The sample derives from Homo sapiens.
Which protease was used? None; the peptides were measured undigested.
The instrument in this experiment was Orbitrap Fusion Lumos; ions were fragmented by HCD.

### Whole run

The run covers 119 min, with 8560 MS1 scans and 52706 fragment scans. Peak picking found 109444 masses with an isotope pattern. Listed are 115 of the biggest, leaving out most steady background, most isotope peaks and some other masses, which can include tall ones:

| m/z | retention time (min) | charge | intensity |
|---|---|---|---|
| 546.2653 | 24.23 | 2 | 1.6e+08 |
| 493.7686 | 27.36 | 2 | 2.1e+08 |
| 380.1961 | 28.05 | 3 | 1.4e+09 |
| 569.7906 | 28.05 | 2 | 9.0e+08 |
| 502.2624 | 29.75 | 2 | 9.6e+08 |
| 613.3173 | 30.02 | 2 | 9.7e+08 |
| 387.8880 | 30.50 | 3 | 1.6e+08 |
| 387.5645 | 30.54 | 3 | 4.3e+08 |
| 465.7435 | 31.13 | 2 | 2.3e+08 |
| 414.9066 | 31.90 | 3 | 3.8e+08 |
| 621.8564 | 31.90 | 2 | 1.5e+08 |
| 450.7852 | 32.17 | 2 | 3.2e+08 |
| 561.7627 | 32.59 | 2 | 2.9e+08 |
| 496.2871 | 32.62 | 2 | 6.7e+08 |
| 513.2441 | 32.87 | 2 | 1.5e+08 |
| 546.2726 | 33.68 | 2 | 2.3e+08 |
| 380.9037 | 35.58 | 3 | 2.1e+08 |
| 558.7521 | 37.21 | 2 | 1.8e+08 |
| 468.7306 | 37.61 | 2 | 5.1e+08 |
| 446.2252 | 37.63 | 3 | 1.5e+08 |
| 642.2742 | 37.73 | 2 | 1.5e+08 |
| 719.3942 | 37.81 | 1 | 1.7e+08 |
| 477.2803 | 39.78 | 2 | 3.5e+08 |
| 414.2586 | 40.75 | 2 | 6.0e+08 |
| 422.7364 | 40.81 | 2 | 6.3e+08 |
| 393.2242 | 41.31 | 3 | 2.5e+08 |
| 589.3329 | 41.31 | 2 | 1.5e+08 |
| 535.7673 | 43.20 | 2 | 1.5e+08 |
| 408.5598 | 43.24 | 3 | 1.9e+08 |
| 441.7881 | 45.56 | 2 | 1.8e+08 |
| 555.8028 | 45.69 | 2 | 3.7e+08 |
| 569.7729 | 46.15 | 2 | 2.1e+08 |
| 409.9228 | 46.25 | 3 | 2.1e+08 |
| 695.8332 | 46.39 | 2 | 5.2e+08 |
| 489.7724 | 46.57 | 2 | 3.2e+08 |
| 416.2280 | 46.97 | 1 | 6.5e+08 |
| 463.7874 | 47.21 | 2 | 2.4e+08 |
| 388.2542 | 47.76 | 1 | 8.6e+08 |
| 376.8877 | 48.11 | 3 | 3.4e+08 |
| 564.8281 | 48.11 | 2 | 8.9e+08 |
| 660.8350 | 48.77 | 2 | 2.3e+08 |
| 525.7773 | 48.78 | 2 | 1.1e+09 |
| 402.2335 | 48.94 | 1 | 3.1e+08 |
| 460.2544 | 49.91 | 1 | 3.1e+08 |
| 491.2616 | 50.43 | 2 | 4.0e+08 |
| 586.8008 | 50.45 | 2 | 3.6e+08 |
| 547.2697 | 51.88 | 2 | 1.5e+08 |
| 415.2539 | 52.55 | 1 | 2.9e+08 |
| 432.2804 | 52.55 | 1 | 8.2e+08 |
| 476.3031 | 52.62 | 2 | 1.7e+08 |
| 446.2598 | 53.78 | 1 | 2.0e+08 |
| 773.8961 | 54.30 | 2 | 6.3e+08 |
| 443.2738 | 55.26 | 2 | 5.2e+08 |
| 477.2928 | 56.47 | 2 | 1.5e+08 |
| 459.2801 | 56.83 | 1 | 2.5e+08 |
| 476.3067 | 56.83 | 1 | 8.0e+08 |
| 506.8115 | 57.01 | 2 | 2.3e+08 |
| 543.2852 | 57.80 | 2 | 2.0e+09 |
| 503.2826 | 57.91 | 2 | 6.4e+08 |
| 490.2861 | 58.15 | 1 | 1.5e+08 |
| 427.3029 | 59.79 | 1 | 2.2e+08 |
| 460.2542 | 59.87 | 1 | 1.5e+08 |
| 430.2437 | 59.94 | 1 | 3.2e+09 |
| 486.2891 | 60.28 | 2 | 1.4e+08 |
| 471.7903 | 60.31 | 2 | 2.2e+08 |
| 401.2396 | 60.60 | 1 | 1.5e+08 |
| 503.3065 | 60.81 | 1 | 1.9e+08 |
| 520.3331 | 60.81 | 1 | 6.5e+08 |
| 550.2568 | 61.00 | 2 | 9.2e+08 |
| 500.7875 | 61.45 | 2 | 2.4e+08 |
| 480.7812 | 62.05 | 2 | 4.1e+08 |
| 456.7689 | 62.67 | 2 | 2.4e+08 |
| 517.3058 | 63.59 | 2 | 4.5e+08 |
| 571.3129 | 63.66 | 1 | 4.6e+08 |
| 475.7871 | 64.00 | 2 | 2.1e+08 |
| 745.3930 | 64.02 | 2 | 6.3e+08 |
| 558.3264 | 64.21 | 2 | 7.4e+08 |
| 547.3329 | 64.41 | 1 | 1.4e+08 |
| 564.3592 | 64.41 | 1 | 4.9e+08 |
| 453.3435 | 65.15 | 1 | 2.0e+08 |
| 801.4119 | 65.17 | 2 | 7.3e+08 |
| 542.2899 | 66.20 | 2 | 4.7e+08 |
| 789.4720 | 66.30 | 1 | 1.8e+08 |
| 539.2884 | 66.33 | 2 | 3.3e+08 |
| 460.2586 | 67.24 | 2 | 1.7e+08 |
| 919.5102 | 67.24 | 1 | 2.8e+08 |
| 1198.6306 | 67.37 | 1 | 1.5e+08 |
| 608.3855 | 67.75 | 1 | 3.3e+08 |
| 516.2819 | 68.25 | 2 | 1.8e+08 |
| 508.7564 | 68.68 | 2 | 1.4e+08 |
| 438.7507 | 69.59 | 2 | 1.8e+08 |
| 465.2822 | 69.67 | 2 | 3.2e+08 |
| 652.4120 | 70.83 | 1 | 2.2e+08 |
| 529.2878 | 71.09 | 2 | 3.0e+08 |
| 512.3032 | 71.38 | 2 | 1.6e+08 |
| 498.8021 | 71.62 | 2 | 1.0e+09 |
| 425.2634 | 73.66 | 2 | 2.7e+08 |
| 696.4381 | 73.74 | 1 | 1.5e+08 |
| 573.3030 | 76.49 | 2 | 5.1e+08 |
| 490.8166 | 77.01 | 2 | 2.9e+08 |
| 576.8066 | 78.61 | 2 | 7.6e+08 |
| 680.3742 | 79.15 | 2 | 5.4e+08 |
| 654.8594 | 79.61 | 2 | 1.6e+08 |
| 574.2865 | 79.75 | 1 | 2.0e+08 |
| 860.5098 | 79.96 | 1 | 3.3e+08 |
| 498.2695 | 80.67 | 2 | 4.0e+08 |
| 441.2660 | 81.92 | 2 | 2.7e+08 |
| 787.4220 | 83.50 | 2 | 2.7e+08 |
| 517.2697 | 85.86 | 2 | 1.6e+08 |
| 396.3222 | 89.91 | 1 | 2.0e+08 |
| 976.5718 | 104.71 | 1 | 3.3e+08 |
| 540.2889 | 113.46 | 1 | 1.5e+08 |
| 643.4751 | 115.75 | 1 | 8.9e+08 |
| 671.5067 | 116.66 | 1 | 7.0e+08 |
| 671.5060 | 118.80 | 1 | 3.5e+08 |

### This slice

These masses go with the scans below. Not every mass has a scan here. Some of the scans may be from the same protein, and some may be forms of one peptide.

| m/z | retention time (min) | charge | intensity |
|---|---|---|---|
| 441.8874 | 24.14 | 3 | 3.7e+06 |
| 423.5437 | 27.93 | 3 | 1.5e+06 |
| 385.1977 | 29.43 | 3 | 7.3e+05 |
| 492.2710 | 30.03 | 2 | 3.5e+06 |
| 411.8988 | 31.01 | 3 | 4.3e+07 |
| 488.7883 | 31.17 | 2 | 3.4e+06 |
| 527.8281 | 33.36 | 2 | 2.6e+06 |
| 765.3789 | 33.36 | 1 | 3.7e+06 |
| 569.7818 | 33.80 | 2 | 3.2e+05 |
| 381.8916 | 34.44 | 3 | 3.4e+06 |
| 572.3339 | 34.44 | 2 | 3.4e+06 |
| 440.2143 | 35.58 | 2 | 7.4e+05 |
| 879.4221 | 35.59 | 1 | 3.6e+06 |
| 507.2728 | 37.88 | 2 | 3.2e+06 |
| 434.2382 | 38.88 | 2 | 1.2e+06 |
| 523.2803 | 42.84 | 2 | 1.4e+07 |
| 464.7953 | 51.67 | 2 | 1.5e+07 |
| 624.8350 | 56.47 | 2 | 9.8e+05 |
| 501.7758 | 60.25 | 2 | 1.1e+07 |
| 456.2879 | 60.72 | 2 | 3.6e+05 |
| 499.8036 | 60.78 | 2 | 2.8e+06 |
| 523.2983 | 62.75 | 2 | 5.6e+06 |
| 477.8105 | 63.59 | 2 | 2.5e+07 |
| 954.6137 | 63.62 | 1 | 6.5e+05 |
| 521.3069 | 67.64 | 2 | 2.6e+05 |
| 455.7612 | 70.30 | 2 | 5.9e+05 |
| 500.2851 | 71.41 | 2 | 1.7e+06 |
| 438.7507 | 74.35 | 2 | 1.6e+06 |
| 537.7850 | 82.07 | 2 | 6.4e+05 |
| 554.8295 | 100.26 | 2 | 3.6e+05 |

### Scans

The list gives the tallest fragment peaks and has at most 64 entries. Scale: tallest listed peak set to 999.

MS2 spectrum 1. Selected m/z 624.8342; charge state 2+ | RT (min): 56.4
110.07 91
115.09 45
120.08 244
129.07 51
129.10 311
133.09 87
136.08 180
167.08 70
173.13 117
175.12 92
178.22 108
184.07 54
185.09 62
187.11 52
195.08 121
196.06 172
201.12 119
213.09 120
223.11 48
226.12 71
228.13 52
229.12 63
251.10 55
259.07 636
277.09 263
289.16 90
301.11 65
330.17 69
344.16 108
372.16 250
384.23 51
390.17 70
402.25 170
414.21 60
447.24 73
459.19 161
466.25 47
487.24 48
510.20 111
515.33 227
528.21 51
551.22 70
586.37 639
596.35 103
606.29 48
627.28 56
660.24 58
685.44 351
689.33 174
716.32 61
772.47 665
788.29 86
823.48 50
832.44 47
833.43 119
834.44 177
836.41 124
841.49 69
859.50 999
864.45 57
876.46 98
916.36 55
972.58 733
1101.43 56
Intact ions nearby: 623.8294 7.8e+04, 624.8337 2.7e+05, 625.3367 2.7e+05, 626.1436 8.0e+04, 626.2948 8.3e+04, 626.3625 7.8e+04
Annotation:
ion	m/z
y1 +R	175.12
y2 +N	289.16
y3 +I	402.25
y4 +L	515.33
y5 +A	586.37
y6 +V	685.44
y7 +S	772.47
y8 +S	859.50
y9 +L	972.58
b2 +EM[Oxidation]	277.09
b3 +L	390.17
y8-H2O	841.49
b2-CH4SO	213.09
b2-H2O	259.07
b3-H2O	372.16
b4-H2O	459.19
b7-H2O	716.32
int(LS-CO)	173.13
int(SV)	187.11
int(LS)	201.12
int(IN)	228.13
Best hit: EM[Oxidation]LSSVALINR
Chance of being right: 0.99
Source protein: Ras GTPase-activating-like protein IQGAP1 (IQGAP1, P46940)

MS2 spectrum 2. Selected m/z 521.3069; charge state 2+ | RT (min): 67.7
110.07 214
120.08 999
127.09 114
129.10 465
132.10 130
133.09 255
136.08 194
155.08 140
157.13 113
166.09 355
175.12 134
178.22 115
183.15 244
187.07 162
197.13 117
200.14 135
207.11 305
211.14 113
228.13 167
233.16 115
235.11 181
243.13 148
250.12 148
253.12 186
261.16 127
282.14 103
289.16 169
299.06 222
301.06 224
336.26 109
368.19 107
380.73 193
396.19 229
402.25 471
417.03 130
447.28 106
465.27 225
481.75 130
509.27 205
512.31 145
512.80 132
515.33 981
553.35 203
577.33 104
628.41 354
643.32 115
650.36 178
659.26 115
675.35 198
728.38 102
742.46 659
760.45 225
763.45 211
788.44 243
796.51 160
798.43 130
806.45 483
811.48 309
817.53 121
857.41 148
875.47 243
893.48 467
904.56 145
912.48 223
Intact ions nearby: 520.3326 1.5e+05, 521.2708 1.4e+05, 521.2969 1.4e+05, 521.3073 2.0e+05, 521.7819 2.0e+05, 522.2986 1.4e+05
Annotation:
ion	m/z
y1 +R	175.12
y2 +N	289.16
y3 +L	402.25
y4 +L	515.33
y5 +I	628.41
y6 +N	742.46
b2 +EG	187.07
b3-H2O	282.14
b4-H2O	396.19
b5-H2O	509.27
Best hit: EGLNILLNR
Chance of being right: 0.99
Source protein: Mitochondrial intermediate peptidase (MIPEP, Q99797)
Probably co-isolated: FSGIRNISF, 2+, precursor 520.78. Ions: y1 166.09, b2 235.11, y2 253.12, b6 675.35, b7 788.44, y7 806.45, b8 875.47, y8 893.48

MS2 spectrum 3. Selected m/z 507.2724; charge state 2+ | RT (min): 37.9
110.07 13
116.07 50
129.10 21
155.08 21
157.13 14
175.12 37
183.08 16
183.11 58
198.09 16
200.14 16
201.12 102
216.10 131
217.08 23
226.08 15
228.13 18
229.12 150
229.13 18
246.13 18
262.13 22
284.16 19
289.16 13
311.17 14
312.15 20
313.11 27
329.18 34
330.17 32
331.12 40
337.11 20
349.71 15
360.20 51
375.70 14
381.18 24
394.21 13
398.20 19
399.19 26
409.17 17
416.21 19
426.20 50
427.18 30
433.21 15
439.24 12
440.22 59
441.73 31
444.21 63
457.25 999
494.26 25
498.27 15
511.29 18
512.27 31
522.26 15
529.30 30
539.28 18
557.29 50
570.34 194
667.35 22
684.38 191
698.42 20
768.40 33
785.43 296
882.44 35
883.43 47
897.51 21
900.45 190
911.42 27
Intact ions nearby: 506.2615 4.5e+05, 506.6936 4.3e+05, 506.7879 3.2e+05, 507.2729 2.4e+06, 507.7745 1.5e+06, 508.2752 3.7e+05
Annotation:
ion	m/z
y1 +R	175.12
y2 +N	289.16
y3 +A	360.20
y4 +P	457.25
y4++	229.13
y5 +L	570.34
y6 +N	684.38
y7 +T	785.43
y8 +D	900.45
b2 +LD	229.12
b3 +T	330.17
b4 +N	444.21
b5 +L	557.29
y4-H2O	439.24
y4-NH3	440.22
y6-NH3	667.35
y7-NH3	768.40
y8-H2O	882.44
y8-NH3	883.43
y8-H2O++	441.73
b3-H2O	312.15
b4-H2O	426.20
b4-NH3	427.18
b5-H2O	539.28
a2	201.12
a4	416.21
a5	529.30
precursor-H2O++	498.27
int(TN-H2O)	198.09
int(NL-CO)	200.14
int(TN)	216.10
int(DT)	217.08
int(NL)	228.13
int(TNL-H2O)	311.17
int(DTN-H2O)	313.11
int(TNL)	329.18
int(DTN)	331.12
Best hit: LDTNLPANR
Chance of being right: 0.99
Source protein: D-dopachrome decarboxylase (DDT, P30046) (or a close relative)

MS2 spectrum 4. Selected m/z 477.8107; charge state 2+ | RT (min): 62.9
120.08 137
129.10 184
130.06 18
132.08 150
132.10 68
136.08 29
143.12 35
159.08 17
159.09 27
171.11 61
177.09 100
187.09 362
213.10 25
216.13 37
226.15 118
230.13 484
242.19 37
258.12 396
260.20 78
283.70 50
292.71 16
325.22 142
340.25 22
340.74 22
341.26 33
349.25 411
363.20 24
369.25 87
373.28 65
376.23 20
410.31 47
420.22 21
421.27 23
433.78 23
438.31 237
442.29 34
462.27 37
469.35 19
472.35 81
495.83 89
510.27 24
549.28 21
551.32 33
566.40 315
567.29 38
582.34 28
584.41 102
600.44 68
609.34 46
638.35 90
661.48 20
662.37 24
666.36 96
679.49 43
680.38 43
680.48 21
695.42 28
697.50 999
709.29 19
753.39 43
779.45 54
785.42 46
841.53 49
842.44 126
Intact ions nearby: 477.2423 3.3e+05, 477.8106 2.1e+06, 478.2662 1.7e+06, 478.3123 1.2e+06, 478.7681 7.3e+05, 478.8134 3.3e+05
Annotation:
ion	m/z
y1 +I	132.10
y2 +K	260.20
y3 +L	373.28
y4 +V	472.35
y5 +K	600.44
y6 +P	697.50
y6++	349.25
y7++ +W	442.29
b2 +AW	258.12
b5 +PKV	582.34
b6 +L	695.42
y2-H2O	242.19
y6-NH3++	340.74
y7-NH3++	433.78
a2	230.13
int(PK)	226.15
int(PKV)	325.22
int(KVL)	341.26
int(PKVL)	438.31
int(KVLK)	469.35
int(PKVLK)	566.40
imm(W)	159.09
Best hit: AWPKVLKI
Chance of being right: 0.99
Source protein: Band 4.1-like protein 3 (EPB41L3, Q9Y2J2)

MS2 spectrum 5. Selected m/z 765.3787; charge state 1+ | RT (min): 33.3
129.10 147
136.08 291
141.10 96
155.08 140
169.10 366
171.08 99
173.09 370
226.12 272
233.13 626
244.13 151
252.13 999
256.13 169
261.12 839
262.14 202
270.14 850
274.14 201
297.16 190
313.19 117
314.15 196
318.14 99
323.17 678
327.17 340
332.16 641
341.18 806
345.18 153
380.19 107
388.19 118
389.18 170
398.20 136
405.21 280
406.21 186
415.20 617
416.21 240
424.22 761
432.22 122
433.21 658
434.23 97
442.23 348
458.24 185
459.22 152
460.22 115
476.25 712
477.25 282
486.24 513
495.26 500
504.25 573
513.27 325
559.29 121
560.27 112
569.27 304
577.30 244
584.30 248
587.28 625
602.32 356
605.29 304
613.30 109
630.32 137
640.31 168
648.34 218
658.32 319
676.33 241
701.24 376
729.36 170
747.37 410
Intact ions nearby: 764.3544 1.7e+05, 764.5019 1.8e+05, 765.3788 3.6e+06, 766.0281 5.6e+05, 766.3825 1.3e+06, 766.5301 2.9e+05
Annotation:
ion	m/z
y3 +TAA	262.14
y5 +TA	434.23
y7 +PA	602.32
b2 +YP	261.12
b3 +A	332.16
b4 +T	433.21
b5 +A	504.25
b6 +T	605.29
b7 +A	676.33
y3-H2O	244.13
y5-H2O	416.21
y7-H2O	584.30
b4-H2O	415.20
b5-H2O	486.24
b6-H2O	587.28
b7-H2O	658.32
a2	233.13
a4	405.21
a5	476.25
a6	577.30
a7	648.34
precursor-H2O	747.37
int(PAT-H2O)	252.13
int(TAT-H2O)	256.13
int(PAT)	270.14
int(TAT)	274.14
int(PATA)	341.18
int(ATAT)	345.18
int(PATAT)	442.23
int(PATATA)	513.27
imm(Y)	136.08
Best hit: YPATATAA
Chance of being right: 0.99
Source protein: AT-rich interactive domain-containing protein 1A (ARID1A, O14497)

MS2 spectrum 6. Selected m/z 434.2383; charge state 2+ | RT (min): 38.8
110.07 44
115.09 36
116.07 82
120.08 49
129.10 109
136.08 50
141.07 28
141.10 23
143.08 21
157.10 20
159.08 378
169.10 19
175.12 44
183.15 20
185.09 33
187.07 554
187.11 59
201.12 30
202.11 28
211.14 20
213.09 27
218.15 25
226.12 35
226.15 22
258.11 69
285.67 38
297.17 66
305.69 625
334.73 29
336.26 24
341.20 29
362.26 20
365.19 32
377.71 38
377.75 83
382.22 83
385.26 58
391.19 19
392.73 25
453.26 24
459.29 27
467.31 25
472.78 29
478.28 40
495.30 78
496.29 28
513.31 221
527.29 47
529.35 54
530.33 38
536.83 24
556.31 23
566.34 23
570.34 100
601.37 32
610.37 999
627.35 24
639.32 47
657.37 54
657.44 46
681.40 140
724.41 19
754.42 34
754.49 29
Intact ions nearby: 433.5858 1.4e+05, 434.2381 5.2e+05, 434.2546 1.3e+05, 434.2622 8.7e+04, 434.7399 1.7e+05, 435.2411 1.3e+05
Annotation:
ion	m/z
y1 +P	116.07
y3 +RL	385.26
y4 +Q	513.31
y5 +P	610.37
y5++	305.69
y6 +A	681.40
y6++	341.20
b2 +DA	187.07
b3 +A	258.11
b6 +PQR	639.32
y2-H2O	211.14
y4-H2O	495.30
y4-NH3	496.29
y5-NH3++	297.17
a2	159.08
int(AA-CO)	115.09
int(AP-CO)	141.10
int(AA)	143.08
int(AP)	169.10
int(PQ)	226.12
int(PQR)	382.22
int(APQR)	453.26
Best hit: DAAPQRLP
Chance of being right: 0.99
Source protein: Pantothenate kinase 1 (PANK1, Q8TE04)

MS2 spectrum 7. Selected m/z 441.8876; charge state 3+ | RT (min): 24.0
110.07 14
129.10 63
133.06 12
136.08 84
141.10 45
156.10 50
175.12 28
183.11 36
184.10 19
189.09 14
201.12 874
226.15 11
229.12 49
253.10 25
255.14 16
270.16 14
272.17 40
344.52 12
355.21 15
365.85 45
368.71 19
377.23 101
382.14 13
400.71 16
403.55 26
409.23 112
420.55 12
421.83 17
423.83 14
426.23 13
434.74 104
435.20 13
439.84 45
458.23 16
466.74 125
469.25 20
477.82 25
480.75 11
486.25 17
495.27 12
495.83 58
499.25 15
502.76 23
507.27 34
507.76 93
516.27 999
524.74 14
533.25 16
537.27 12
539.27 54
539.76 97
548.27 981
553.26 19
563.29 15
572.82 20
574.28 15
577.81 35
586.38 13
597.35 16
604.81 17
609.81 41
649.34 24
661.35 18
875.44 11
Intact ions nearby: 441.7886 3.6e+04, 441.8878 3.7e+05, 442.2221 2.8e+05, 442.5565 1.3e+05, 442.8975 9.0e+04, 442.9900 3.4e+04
Annotation:
ion	m/z
y1 +R	175.12
y2 +P	272.17
y4 +NM[Oxidation]	533.25
y5 +K	661.35
y6++ +R	409.23
y7++ +D	466.74
y8++ +Y	548.27
y8+++	365.85
y9++ +I	604.81
y9+++	403.55
b2 +DI	229.12
y2-NH3	255.14
y3-CH4SO	355.21
y4-CH4SO	469.25
y5-CH4SO	597.35
y6-CH4SO++	377.23
y6-NH3++	400.71
y7-CH4SO++	434.74
y7-NH3++	458.23
y8-CH4SO++	516.27
y8-H2O++	539.27
y8-NH3++	539.76
y9-CH4SO++	572.82
a2	201.12
precursor-CH4SO+++	420.55
int(YDR)	435.20
int(YDRK)	563.29
imm(Y)	136.08
Best hit: DIYDRKNM[Oxidation]PR
Chance of being right: 0.99
Source protein: Ras GTPase-activating-like protein IQGAP1 (IQGAP1, P46940)

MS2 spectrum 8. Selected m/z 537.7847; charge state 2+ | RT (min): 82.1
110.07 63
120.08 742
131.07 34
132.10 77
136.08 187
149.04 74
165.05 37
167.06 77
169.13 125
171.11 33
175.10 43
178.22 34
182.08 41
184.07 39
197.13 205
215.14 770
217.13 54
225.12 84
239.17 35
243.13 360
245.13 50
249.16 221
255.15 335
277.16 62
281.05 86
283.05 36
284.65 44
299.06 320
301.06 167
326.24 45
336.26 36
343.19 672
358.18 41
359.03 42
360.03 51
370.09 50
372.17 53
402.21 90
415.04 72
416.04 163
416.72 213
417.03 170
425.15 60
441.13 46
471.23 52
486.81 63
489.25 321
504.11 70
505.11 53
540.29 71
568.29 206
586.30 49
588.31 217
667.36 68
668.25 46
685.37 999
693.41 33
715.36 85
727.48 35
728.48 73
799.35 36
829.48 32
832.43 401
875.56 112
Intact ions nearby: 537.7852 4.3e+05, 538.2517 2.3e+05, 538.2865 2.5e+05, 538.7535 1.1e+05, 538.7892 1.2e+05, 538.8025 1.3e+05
Annotation:
ion	m/z
y2 +HV	255.15
y3 +F	402.21
y4 +S	489.25
y4++	245.13
y5 +V	588.31
y6 +P	685.37
y6++	343.19
y7 +F	832.43
y7++	416.72
b2 +EI	243.13
y4-H2O	471.23
y6-H2O	667.36
b2-H2O	225.12
a2	215.14
int(PV-CO)	169.13
int(PV)	197.13
int(SFH)	372.17
int(PVSFH)	568.29
imm(H)	110.07
imm(F)	120.08
Best hit: EIFPVSFHV
Chance of being right: 0.99
Source protein: Protein PRR14L (PRR14L, Q5THK1)

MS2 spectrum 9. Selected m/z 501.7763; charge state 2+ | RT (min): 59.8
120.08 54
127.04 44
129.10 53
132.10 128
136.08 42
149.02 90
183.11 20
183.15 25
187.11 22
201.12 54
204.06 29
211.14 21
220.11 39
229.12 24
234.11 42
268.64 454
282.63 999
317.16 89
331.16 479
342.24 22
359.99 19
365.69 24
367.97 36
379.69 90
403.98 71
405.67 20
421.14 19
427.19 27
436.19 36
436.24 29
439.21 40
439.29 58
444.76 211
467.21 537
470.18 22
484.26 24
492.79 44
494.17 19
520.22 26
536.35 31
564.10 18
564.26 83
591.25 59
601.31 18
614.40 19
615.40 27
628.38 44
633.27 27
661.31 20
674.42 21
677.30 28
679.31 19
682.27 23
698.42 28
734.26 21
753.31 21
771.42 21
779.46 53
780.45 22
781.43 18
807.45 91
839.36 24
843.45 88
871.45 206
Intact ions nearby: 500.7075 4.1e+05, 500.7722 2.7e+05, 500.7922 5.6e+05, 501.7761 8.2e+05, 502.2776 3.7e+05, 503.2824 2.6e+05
Annotation:
ion	m/z
y1 +I	132.10
y3 +PL	342.24
y4 +P	439.29
y5 +P	536.35
b3 +RM[Oxidation]Y	467.21
b4 +P	564.26
b4++	282.63
b5 +P	661.31
b5++	331.16
b6++ +P	379.69
b7 +L	871.45
b7-CH4SO	807.45
a3	439.21
a7	843.45
int(PL-CO)	183.15
int(PL)	211.14
imm(Y)	136.08
Best hit: RM[Oxidation]YPPPLI
Chance of being right: 0.99
Source protein: WW domain binding protein VOPP1 (VOPP1, Q96AW1)

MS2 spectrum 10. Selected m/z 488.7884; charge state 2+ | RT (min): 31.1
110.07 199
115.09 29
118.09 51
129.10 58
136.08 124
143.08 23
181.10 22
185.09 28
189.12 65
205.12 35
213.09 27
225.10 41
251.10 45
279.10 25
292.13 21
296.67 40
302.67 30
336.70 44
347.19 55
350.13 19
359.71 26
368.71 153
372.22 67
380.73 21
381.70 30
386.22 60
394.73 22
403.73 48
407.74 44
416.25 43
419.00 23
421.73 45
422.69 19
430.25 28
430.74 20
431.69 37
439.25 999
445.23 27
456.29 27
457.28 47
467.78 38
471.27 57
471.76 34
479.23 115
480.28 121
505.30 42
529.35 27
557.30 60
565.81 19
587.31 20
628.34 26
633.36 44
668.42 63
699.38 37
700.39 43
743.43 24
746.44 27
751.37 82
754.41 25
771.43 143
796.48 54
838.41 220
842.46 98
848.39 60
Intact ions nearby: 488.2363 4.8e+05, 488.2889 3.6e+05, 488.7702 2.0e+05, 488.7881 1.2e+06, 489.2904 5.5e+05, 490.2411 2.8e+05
Annotation:
ion	m/z
y1 +V	118.09
y2 +A	189.12
y5 +RLA	529.35
b2 +YQ	292.13
b4++ +RR	302.67
b6++ +LA	394.73
b7++ +A	430.25
y6-NH3	668.42
y7-NH3	796.48
b4-NH3	587.31
b5-NH3	700.39
b6-NH3	771.43
b6-NH3++	386.22
b7-NH3	842.46
b7-NH3++	421.73
precursor-NH3++	480.28
imm(Y)	136.08
Best hit: YQRRLAAV
Chance of being right: 0.85
Source protein: Ras GTPase-activating-like protein IQGAP1 (IQGAP1, P46940)

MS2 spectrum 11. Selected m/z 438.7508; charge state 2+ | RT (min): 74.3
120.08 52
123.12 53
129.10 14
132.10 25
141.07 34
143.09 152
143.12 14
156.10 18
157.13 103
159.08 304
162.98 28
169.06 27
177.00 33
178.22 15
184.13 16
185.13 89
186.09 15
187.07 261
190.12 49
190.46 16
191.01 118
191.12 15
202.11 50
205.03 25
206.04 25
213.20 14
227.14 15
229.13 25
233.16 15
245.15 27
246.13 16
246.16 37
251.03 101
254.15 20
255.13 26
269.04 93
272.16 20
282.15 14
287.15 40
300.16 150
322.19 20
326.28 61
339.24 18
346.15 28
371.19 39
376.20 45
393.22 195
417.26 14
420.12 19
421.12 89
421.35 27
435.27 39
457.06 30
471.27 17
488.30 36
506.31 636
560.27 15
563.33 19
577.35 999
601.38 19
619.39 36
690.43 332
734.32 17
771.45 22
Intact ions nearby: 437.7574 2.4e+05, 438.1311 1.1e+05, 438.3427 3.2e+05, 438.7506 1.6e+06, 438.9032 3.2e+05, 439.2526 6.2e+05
Annotation:
ion	m/z
y2 +RA	246.16
y3 +F	393.22
y4 +L	506.31
y5 +A	577.35
y6 +L	690.43
b2 +DA	187.07
b3 +L	300.16
b4 +A	371.19
y2-NH3	229.13
y3-NH3	376.20
y4-H2O	488.30
b2-H2O	169.06
b3-H2O	282.15
a2	159.08
a3	272.16
int(AL-CO)	157.13
int(AL)	185.13
int(LFR)	417.26
imm(F)	120.08
Best hit: DALALFRA
Chance of being right: 0.99
Source protein: Ras GTPase-activating-like protein IQGAP1 (IQGAP1, P46940)

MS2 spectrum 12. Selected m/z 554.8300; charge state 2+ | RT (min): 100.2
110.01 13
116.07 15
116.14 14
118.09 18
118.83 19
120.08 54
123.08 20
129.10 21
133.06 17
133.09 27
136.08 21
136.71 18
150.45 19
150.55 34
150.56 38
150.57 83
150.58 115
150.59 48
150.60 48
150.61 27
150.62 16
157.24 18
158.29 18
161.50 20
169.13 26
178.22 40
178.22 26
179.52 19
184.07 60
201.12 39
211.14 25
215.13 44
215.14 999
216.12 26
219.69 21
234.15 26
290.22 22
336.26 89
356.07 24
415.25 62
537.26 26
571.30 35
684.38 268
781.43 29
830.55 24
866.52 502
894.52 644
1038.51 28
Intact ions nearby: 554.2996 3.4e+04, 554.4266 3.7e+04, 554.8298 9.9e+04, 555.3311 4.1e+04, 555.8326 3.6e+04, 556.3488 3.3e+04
Annotation: no assignments
Best hit: unknown

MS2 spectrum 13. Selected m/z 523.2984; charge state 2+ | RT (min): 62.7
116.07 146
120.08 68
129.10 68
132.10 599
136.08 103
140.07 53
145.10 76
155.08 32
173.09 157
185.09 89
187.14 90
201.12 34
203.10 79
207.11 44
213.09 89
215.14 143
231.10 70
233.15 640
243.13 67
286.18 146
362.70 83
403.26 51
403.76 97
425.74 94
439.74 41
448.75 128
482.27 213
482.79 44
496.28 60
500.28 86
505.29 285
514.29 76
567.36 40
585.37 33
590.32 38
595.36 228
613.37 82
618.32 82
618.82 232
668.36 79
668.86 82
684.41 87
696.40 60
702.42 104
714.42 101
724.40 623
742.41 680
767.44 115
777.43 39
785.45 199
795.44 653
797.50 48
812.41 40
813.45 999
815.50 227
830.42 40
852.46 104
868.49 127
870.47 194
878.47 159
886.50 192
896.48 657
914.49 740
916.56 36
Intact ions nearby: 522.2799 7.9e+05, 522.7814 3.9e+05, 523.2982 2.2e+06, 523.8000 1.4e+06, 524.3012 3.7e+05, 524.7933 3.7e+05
Annotation:
ion	m/z
y1 +L	132.10
y2 +T	233.15
y6	702.42
y7 +I	815.50
b2 +ET	231.10
b4 +IR	500.28
b5 +L	613.37
b6 +E	742.41
b7 +A	813.45
b8 +T	914.49
y2-H2O	215.14
y3-H2O	286.18
y6-H2O	684.41
b2-H2O	213.09
b4-H2O	482.27
b5-H2O	595.36
b6-H2O	724.40
b6-H2O++	362.70
b7-H2O	795.44
b8-H2O	896.48
b8-H2O++	448.75
a2	203.10
a6	714.42
a7	785.45
a8	886.50
precursor-H2O++	514.29
int(AT-CO)	145.10
int(AT-H2O)	155.08
int(AT)	173.09
int(LE)	243.13
Best hit: ETIRLEATL
Chance of being right: 0.99
Source protein: Rap guanine nucleotide exchange factor 4 (RAPGEF4, Q8WZA2)

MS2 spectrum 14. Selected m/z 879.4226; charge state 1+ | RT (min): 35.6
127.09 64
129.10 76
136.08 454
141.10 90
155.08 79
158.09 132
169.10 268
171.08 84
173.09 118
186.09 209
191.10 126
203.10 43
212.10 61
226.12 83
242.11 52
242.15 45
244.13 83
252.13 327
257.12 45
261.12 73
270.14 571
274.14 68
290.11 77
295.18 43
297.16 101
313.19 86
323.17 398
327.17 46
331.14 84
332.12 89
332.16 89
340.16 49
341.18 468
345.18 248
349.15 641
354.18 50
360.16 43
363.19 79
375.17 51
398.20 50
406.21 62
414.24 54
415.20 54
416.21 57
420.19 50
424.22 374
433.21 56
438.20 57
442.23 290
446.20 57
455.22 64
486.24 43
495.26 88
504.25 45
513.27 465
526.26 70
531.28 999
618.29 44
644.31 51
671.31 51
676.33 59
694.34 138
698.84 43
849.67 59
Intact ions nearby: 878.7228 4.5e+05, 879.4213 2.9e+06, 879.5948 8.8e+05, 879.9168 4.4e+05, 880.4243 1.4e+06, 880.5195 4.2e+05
Annotation:
ion	m/z
y2 +TA	191.10
y4 +TA	363.19
y6 +PA	531.28
y7 +Y	694.34
b2 +NA	186.09
b3 +Y	349.15
b4 +P	446.20
b6 +AT	618.29
y2-H2O	173.09
y3-H2O	244.13
y4-H2O	345.18
y5-H2O	416.21
y6-H2O	513.27
y7-H2O	676.33
b7-H2O	671.31
a2	158.09
int(PA-CO)	141.10
int(PA)	169.10
int(PAT-H2O)	252.13
int(YP)	261.12
int(PAT)	270.14
int(TAT)	274.14
int(AYP)	332.16
int(PATA)	341.18
int(YPAT)	433.21
int(PATAT)	442.23
imm(Y)	136.08
Best hit: NAYPATATA
Chance of being right: 0.99
Source protein: AT-rich interactive domain-containing protein 1A (ARID1A, O14497)

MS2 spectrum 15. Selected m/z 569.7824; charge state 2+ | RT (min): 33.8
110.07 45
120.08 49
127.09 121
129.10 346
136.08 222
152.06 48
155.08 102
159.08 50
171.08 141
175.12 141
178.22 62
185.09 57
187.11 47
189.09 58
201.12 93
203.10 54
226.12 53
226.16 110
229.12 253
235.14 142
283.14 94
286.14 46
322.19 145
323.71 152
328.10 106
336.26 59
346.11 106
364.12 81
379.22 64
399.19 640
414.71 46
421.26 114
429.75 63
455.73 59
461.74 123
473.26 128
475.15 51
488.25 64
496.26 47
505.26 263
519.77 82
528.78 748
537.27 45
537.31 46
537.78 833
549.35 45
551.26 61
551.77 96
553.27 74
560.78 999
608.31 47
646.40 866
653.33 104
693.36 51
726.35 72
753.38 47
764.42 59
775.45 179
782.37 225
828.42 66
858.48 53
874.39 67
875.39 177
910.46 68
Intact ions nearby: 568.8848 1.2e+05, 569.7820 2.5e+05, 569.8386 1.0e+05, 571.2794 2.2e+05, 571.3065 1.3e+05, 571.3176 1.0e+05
Annotation:
ion	m/z
y1 +R	175.12
y2 +F	322.19
y3 +V	421.26
y4 +K	549.35
y5 +P	646.40
y5++	323.71
y6 +E	775.45
y7++ +M[Oxidation]	461.74
y8++ +S	505.26
b3 +ESM[Oxidation]	364.12
y6-H2O++	379.22
y7-CH4SO	858.48
y7-CH4SO++	429.75
y8-CH4SO++	473.26
y8-H2O++	496.26
b3-H2O	346.11
b4-H2O	475.15
a2	189.09
precursor-CH4SO++	537.78
precursor-H2O++	560.78
imm(F)	120.08
Best hit: ESM[Oxidation]EPKVFR
Chance of being right: 0.99
Source protein: Protein PRR14L (PRR14L, Q5THK1)

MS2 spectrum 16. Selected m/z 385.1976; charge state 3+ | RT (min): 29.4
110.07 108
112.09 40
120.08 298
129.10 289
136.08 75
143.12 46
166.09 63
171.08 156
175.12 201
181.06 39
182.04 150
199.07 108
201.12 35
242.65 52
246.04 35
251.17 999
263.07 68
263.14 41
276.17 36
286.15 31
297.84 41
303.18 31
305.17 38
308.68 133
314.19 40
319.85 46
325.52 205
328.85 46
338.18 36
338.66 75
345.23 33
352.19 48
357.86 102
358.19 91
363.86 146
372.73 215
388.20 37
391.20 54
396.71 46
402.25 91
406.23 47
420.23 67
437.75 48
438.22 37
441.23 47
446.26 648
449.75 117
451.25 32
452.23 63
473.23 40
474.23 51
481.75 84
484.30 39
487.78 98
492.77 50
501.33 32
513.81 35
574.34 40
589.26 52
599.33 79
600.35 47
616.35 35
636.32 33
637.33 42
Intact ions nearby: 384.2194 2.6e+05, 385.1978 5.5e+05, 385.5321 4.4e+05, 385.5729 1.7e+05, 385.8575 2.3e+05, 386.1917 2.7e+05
Annotation:
ion	m/z
y1 +R	175.12
y4 +GLR	501.33
y4++	251.17
y5 +D	616.35
y5++	308.68
y6++ +K	372.73
y7++ +F	446.26
y7+++	297.84
b2 +DM[Oxidation]	263.07
y2-NH3	314.19
y4-NH3	484.30
y4-NH3++	242.65
y5-NH3	599.33
y7-NH3++	437.75
b2-CH4SO	199.07
b4-CH4SO	474.23
b5-CH4SO	589.26
precursor-CH4SO+++	363.86
int(FK)	276.17
int(FKD)	391.20
imm(R-NH3)	112.09
imm(F)	120.08
Best hit: DM[Oxidation]FKDGLRR
Chance of being right: 0.99
Source protein: Rab GTPase-binding effector protein 1 (RABEP1, Q15276)

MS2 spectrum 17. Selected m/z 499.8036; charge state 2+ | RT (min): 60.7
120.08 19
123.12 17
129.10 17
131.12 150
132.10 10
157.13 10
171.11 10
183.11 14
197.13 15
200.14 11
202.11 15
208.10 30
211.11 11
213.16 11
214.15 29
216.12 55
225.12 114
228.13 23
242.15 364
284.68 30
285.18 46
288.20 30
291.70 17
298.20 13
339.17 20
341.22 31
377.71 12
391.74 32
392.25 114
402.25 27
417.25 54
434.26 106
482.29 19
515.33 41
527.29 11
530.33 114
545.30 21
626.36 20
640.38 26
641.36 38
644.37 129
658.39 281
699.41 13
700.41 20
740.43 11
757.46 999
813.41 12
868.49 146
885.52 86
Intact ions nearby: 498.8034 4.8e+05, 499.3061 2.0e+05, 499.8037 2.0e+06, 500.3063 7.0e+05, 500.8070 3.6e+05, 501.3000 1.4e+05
Annotation:
ion	m/z
y1 +I	132.10
y2 +R	288.20
y3 +E	417.25
y4 +L	530.33
y5 +Q	658.39
y6 +V	757.46
y7 +Q	885.52
b2 +LQ	242.15
b3 +V	341.22
b7++	434.26
y5-H2O	640.38
y5-NH3	641.36
y6-NH3	740.43
y7-NH3	868.49
b2-NH3	225.12
a2	214.15
int(QV-CO)	200.14
int(QV)	228.13
int(QLER)	527.29
Best hit: LQVQLERI
Chance of being right: 0.99
Source protein: Rab GTPase-binding effector protein 1 (RABEP1, Q15276)

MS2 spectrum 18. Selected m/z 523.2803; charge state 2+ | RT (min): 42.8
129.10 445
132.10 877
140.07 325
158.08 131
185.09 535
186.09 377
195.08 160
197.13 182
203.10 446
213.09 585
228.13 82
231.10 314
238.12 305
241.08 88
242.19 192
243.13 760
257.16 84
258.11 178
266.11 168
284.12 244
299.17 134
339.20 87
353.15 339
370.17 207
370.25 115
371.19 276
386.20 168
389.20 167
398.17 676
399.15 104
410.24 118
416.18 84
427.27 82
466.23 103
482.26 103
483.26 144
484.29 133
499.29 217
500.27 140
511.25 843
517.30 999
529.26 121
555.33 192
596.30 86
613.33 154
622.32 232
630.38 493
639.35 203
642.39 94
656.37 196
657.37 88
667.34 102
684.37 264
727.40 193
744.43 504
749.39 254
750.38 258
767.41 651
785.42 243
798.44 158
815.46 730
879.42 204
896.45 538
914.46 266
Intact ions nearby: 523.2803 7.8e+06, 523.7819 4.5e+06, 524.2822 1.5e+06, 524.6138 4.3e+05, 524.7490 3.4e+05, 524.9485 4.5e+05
Annotation:
ion	m/z
y1 +L	132.10
y3 +QE	389.20
y4 +K	517.30
y5 +L	630.38
y6 +N	744.43
y7 +A	815.46
b2 +ET	231.10
b4 +AN	416.18
b5 +L	529.26
b7 +KQ	785.42
b8 +E	914.46
y2-H2O	243.13
y3-H2O	371.19
y4-H2O	499.29
y4-NH3	500.27
y6-NH3	727.40
y7-NH3	798.44
b2-H2O	213.09
b3-H2O	284.12
b4-H2O	398.17
b5-H2O	511.25
b6-H2O	639.35
b7-H2O	767.41
b8-H2O	896.45
a2	203.10
int(AN)	186.09
int(NL)	228.13
int(LK)	242.19
int(KQ)	257.16
int(QE)	258.11
int(ANL)	299.17
int(LKQ)	370.25
int(KQE)	386.20
int(ANLK)	427.27
int(NLKQ)	484.29
Best hit: ETANLKQEL
Chance of being right: 0.99
Source protein: Transmembrane and coiled-coil domain protein 3 (TMCC3, Q9ULS5)

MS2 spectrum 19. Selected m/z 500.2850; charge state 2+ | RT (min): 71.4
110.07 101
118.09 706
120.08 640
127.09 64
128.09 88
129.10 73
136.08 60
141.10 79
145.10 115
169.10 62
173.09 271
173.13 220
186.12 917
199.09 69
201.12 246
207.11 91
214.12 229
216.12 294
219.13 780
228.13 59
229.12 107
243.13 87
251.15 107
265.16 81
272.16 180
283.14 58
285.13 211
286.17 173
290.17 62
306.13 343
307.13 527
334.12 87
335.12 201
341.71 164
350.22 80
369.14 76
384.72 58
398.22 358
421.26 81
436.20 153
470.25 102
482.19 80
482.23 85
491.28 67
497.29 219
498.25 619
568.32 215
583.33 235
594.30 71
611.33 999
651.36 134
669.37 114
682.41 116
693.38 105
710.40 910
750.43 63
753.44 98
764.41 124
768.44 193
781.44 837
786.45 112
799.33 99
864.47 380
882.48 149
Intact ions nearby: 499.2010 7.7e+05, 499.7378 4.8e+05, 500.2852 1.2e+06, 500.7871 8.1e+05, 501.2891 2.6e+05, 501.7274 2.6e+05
Annotation:
ion	m/z
y1 +V	118.09
y2 +T	219.13
y3 +A	290.17
y7	786.45
b2 +NV	214.12
b4 +FH	498.25
b5 +L	611.33
b6 +V	710.40
b7 +A	781.44
b8 +T	882.48
y2-H2O	201.12
y3-H2O	272.16
y7-H2O	768.44
y7-H2O++	384.72
b5-NH3	594.30
b6-NH3	693.38
b7-NH3	764.41
b8-H2O	864.47
a2	186.12
a4	470.25
a5	583.33
a7	753.44
precursor-H2O++	491.28
int(AT-CO)	145.10
int(AT)	173.09
int(HL)	251.15
int(FH)	285.13
int(HLV)	350.22
int(FHL)	398.22
int(HLVA)	421.26
int(VFHL)	497.29
imm(H)	110.07
imm(F)	120.08
Best hit: NVFHLVATV
Chance of being right: 0.99
Source protein: Probable RNA polymerase II nuclear localization protein SLC7A6OS (SLC7A6OS, Q96CW6)

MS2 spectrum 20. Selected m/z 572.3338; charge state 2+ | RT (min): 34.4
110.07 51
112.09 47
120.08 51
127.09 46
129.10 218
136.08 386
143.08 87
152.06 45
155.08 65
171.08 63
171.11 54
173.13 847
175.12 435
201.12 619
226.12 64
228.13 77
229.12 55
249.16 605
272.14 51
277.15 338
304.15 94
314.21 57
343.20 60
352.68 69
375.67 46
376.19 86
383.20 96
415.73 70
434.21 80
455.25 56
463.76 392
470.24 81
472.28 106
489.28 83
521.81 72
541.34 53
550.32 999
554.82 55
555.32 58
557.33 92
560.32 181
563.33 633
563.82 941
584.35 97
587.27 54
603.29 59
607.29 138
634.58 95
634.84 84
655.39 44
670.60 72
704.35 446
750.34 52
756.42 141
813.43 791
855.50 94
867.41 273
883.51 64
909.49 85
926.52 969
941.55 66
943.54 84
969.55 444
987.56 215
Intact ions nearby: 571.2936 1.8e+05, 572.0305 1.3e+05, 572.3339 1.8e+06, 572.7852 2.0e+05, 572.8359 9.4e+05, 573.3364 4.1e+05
Annotation:
ion	m/z
y1 +R	175.12
y3 +SN	376.19
y4 +L	489.28
y5 +A	560.32
y8++ +GGR	415.73
y9 +L	943.54
y9++	472.28
y10++ +V	521.81
b2 +TV	201.12
b3 +L	314.21
b6 +GGR	584.35
b7 +A	655.39
b9 +LS	855.50
b10 +N	969.55
y2-NH3	272.14
y7-NH3	756.42
y8-NH3	813.43
y9-NH3	926.52
y9-NH3++	463.76
a2	173.13
a10	941.55
precursor-H2O++	563.33
precursor-NH3++	563.82
int(LG)	171.11
int(LGG)	228.13
imm(R-NH3)	112.09
Best hit: TVLGGRALSNR
Chance of being right: 0.99
Source protein: G0/G1 switch protein 2 (G0S2, P27469)

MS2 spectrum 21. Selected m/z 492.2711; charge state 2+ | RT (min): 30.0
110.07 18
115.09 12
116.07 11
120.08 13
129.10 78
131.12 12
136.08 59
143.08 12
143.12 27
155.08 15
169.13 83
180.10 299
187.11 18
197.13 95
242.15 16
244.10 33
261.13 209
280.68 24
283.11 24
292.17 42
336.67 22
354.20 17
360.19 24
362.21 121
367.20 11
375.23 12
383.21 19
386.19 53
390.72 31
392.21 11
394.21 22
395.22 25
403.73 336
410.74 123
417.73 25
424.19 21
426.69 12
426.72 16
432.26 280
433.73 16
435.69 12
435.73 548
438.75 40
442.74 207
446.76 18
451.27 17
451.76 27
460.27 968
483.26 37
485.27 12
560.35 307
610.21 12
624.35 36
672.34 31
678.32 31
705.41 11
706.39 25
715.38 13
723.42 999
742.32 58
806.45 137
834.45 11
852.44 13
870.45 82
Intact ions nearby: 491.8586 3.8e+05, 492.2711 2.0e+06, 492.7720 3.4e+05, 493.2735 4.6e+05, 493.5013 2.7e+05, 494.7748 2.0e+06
Annotation:
ion	m/z
y3 +RTV	375.23
y4 +G	432.26
y5 +K	560.35
y5++	280.68
y6 +Y	723.42
y6++	362.21
y7 +M[Oxidation]	870.45
y7++	435.73
b2 +IM[Oxidation]	261.13
b3 +Y	424.19
b6++ +KGR	383.21
b7++ +T	433.73
y6-H2O	705.41
y6-NH3	706.39
y7-CH4SO	806.45
y7-H2O	852.44
y7-CH4SO++	403.73
y7-H2O++	426.72
b2-CH4SO	197.13
b3-CH4SO	360.19
precursor-CH4SO++	460.27
precursor-H2O++	483.26
int(YK)	292.17
imm(Y)	136.08
Best hit: IM[Oxidation]YKGRTV
Chance of being right: 0.99
Source protein: Interferon regulatory factor 7 (IRF7, Q92985)

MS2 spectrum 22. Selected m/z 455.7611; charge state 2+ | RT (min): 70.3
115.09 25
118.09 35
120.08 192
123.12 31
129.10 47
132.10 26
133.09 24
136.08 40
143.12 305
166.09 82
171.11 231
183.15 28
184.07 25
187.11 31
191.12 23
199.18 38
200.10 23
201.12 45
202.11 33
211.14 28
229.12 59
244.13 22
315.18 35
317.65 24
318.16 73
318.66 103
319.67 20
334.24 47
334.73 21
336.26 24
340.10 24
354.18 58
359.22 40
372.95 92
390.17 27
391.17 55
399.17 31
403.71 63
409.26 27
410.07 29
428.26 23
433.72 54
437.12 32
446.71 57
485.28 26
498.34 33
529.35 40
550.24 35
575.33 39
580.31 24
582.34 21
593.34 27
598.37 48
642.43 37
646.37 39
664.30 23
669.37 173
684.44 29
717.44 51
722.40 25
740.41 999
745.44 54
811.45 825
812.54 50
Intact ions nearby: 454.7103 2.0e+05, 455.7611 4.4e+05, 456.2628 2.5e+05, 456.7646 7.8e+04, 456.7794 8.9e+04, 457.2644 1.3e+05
Annotation:
ion	m/z
y1 +F	166.09
y4 +RLF	582.34
y5 +S	669.37
y6 +A	740.41
y7 +A	811.45
b2 +VA	171.11
b5 +ASR	485.28
b6 +L	598.37
b7 +F	745.44
y6-H2O	722.40
a2	143.12
a7	717.44
int(ASR)	315.18
int(ASRL)	428.26
imm(F)	120.08
Best hit: VAASRLFF
Chance of being right: 0.99
Source protein: Y+L amino acid transporter 1 (SLC7A7, Q9UM01)

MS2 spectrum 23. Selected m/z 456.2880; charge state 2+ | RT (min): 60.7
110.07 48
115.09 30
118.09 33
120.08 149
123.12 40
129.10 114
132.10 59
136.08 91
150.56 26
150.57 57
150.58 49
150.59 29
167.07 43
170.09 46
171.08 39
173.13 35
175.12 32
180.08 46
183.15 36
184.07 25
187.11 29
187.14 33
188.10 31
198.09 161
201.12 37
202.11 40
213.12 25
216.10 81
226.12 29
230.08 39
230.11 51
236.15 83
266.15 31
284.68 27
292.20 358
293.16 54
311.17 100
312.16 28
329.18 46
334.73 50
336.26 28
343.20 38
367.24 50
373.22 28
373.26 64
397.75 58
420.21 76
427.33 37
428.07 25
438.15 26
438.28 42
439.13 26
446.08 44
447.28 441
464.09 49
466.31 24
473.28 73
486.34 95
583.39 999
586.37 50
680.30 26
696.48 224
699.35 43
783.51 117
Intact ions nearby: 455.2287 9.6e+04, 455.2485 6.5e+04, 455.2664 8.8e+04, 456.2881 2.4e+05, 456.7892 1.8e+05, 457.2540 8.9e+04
Annotation:
ion	m/z
y1 +V	118.09
y3 +RV	373.26
y4 +L	486.34
y5 +P	583.39
y5++	292.20
y6 +L	696.48
y7 +S	783.51
b2 +QS	216.10
b3 +L	329.18
b7++	397.75
b2-H2O	198.09
b3-H2O	311.17
b3-NH3	312.16
a2	188.10
precursor-H2O++	447.28
int(SL-CO)	173.13
int(SL)	201.12
int(PLR)	367.24
int(PLRV)	466.31
Best hit: QSLPLRVV
Chance of being right: 0.99
Source protein: Ubiquitin carboxyl-terminal hydrolase 34 (USP34, Q70CQ2)

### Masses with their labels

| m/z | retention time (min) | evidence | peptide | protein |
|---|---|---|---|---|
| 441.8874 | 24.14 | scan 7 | DIYDRKNM[Oxidation]PR | IQGAP1 |
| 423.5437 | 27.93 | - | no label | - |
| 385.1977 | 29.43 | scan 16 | DM[Oxidation]FKDGLRR | RABEP1 |
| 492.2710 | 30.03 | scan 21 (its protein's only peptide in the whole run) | IM[Oxidation]YKGRTV | IRF7 (rests on one peptide) |
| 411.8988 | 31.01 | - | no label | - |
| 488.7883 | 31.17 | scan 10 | YQRRLAAV | IQGAP1 |
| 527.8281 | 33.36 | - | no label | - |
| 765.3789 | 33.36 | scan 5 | YPATATAA | ARID1A |
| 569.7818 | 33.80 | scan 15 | ESM[Oxidation]EPKVFR | PRR14L |
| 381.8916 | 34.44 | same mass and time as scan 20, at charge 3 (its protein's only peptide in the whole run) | TVLGGRALSNR | G0S2 (rests on one peptide) |
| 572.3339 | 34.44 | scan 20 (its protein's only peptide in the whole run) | TVLGGRALSNR | G0S2 (rests on one peptide) |
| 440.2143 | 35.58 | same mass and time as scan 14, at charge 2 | NAYPATATA | ARID1A |
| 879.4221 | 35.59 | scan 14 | NAYPATATA | ARID1A |
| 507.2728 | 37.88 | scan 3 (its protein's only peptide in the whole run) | LDTNLPANR | DDT (or a close relative) (rests on one peptide) |
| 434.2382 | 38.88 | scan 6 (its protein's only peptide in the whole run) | DAAPQRLP | PANK1 (rests on one peptide) |
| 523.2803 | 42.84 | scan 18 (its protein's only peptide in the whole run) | ETANLKQEL | TMCC3 (rests on one peptide) |
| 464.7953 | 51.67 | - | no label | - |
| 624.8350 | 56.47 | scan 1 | EM[Oxidation]LSSVALINR | IQGAP1 |
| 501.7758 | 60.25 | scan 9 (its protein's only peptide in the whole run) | RM[Oxidation]YPPPLI | VOPP1 (rests on one peptide) |
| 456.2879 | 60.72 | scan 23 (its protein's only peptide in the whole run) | QSLPLRVV | USP34 (rests on one peptide) |
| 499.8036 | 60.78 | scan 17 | LQVQLERI | RABEP1 |
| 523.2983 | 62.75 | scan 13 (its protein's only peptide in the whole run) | ETIRLEATL | RAPGEF4 (rests on one peptide) |
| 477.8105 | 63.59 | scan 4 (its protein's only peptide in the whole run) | AWPKVLKI | EPB41L3 (rests on one peptide) |
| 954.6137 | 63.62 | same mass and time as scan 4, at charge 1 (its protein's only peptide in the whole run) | AWPKVLKI | EPB41L3 (rests on one peptide) |
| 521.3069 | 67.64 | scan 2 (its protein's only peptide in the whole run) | EGLNILLNR | MIPEP (rests on one peptide) |
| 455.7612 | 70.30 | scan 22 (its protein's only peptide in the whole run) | VAASRLFF | SLC7A7 (rests on one peptide) |
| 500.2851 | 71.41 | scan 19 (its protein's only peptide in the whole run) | NVFHLVATV | SLC7A6OS (rests on one peptide) |
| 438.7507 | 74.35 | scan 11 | DALALFRA | IQGAP1 |
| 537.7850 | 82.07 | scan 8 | EIFPVSFHV | PRR14L |
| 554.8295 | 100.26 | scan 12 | no label | - |

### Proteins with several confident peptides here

- Scans 1, 7, 10 and 11: 4 peptides of Ras GTPase-activating-like protein IQGAP1 (IQGAP1, P46940). These scans cover residues 138-147, 320-327, 385-392 and 455-465 of its 1657 residues.
- Scans 5 and 14: 2 peptides of AT-rich interactive domain-containing protein 1A (ARID1A, O14497). These scans cover residues 1433-1442 of its 2285 residues.
- Scans 8 and 15: 2 peptides of Protein PRR14L (PRR14L, Q5THK1). These scans cover residues 115-123 and 1715-1723 of its 2151 residues.
- Scans 16 and 17: 2 peptides of Rab GTPase-binding effector protein 1 (RABEP1, Q15276). These scans cover residues 396-404 and 828-835 of its 862 residues.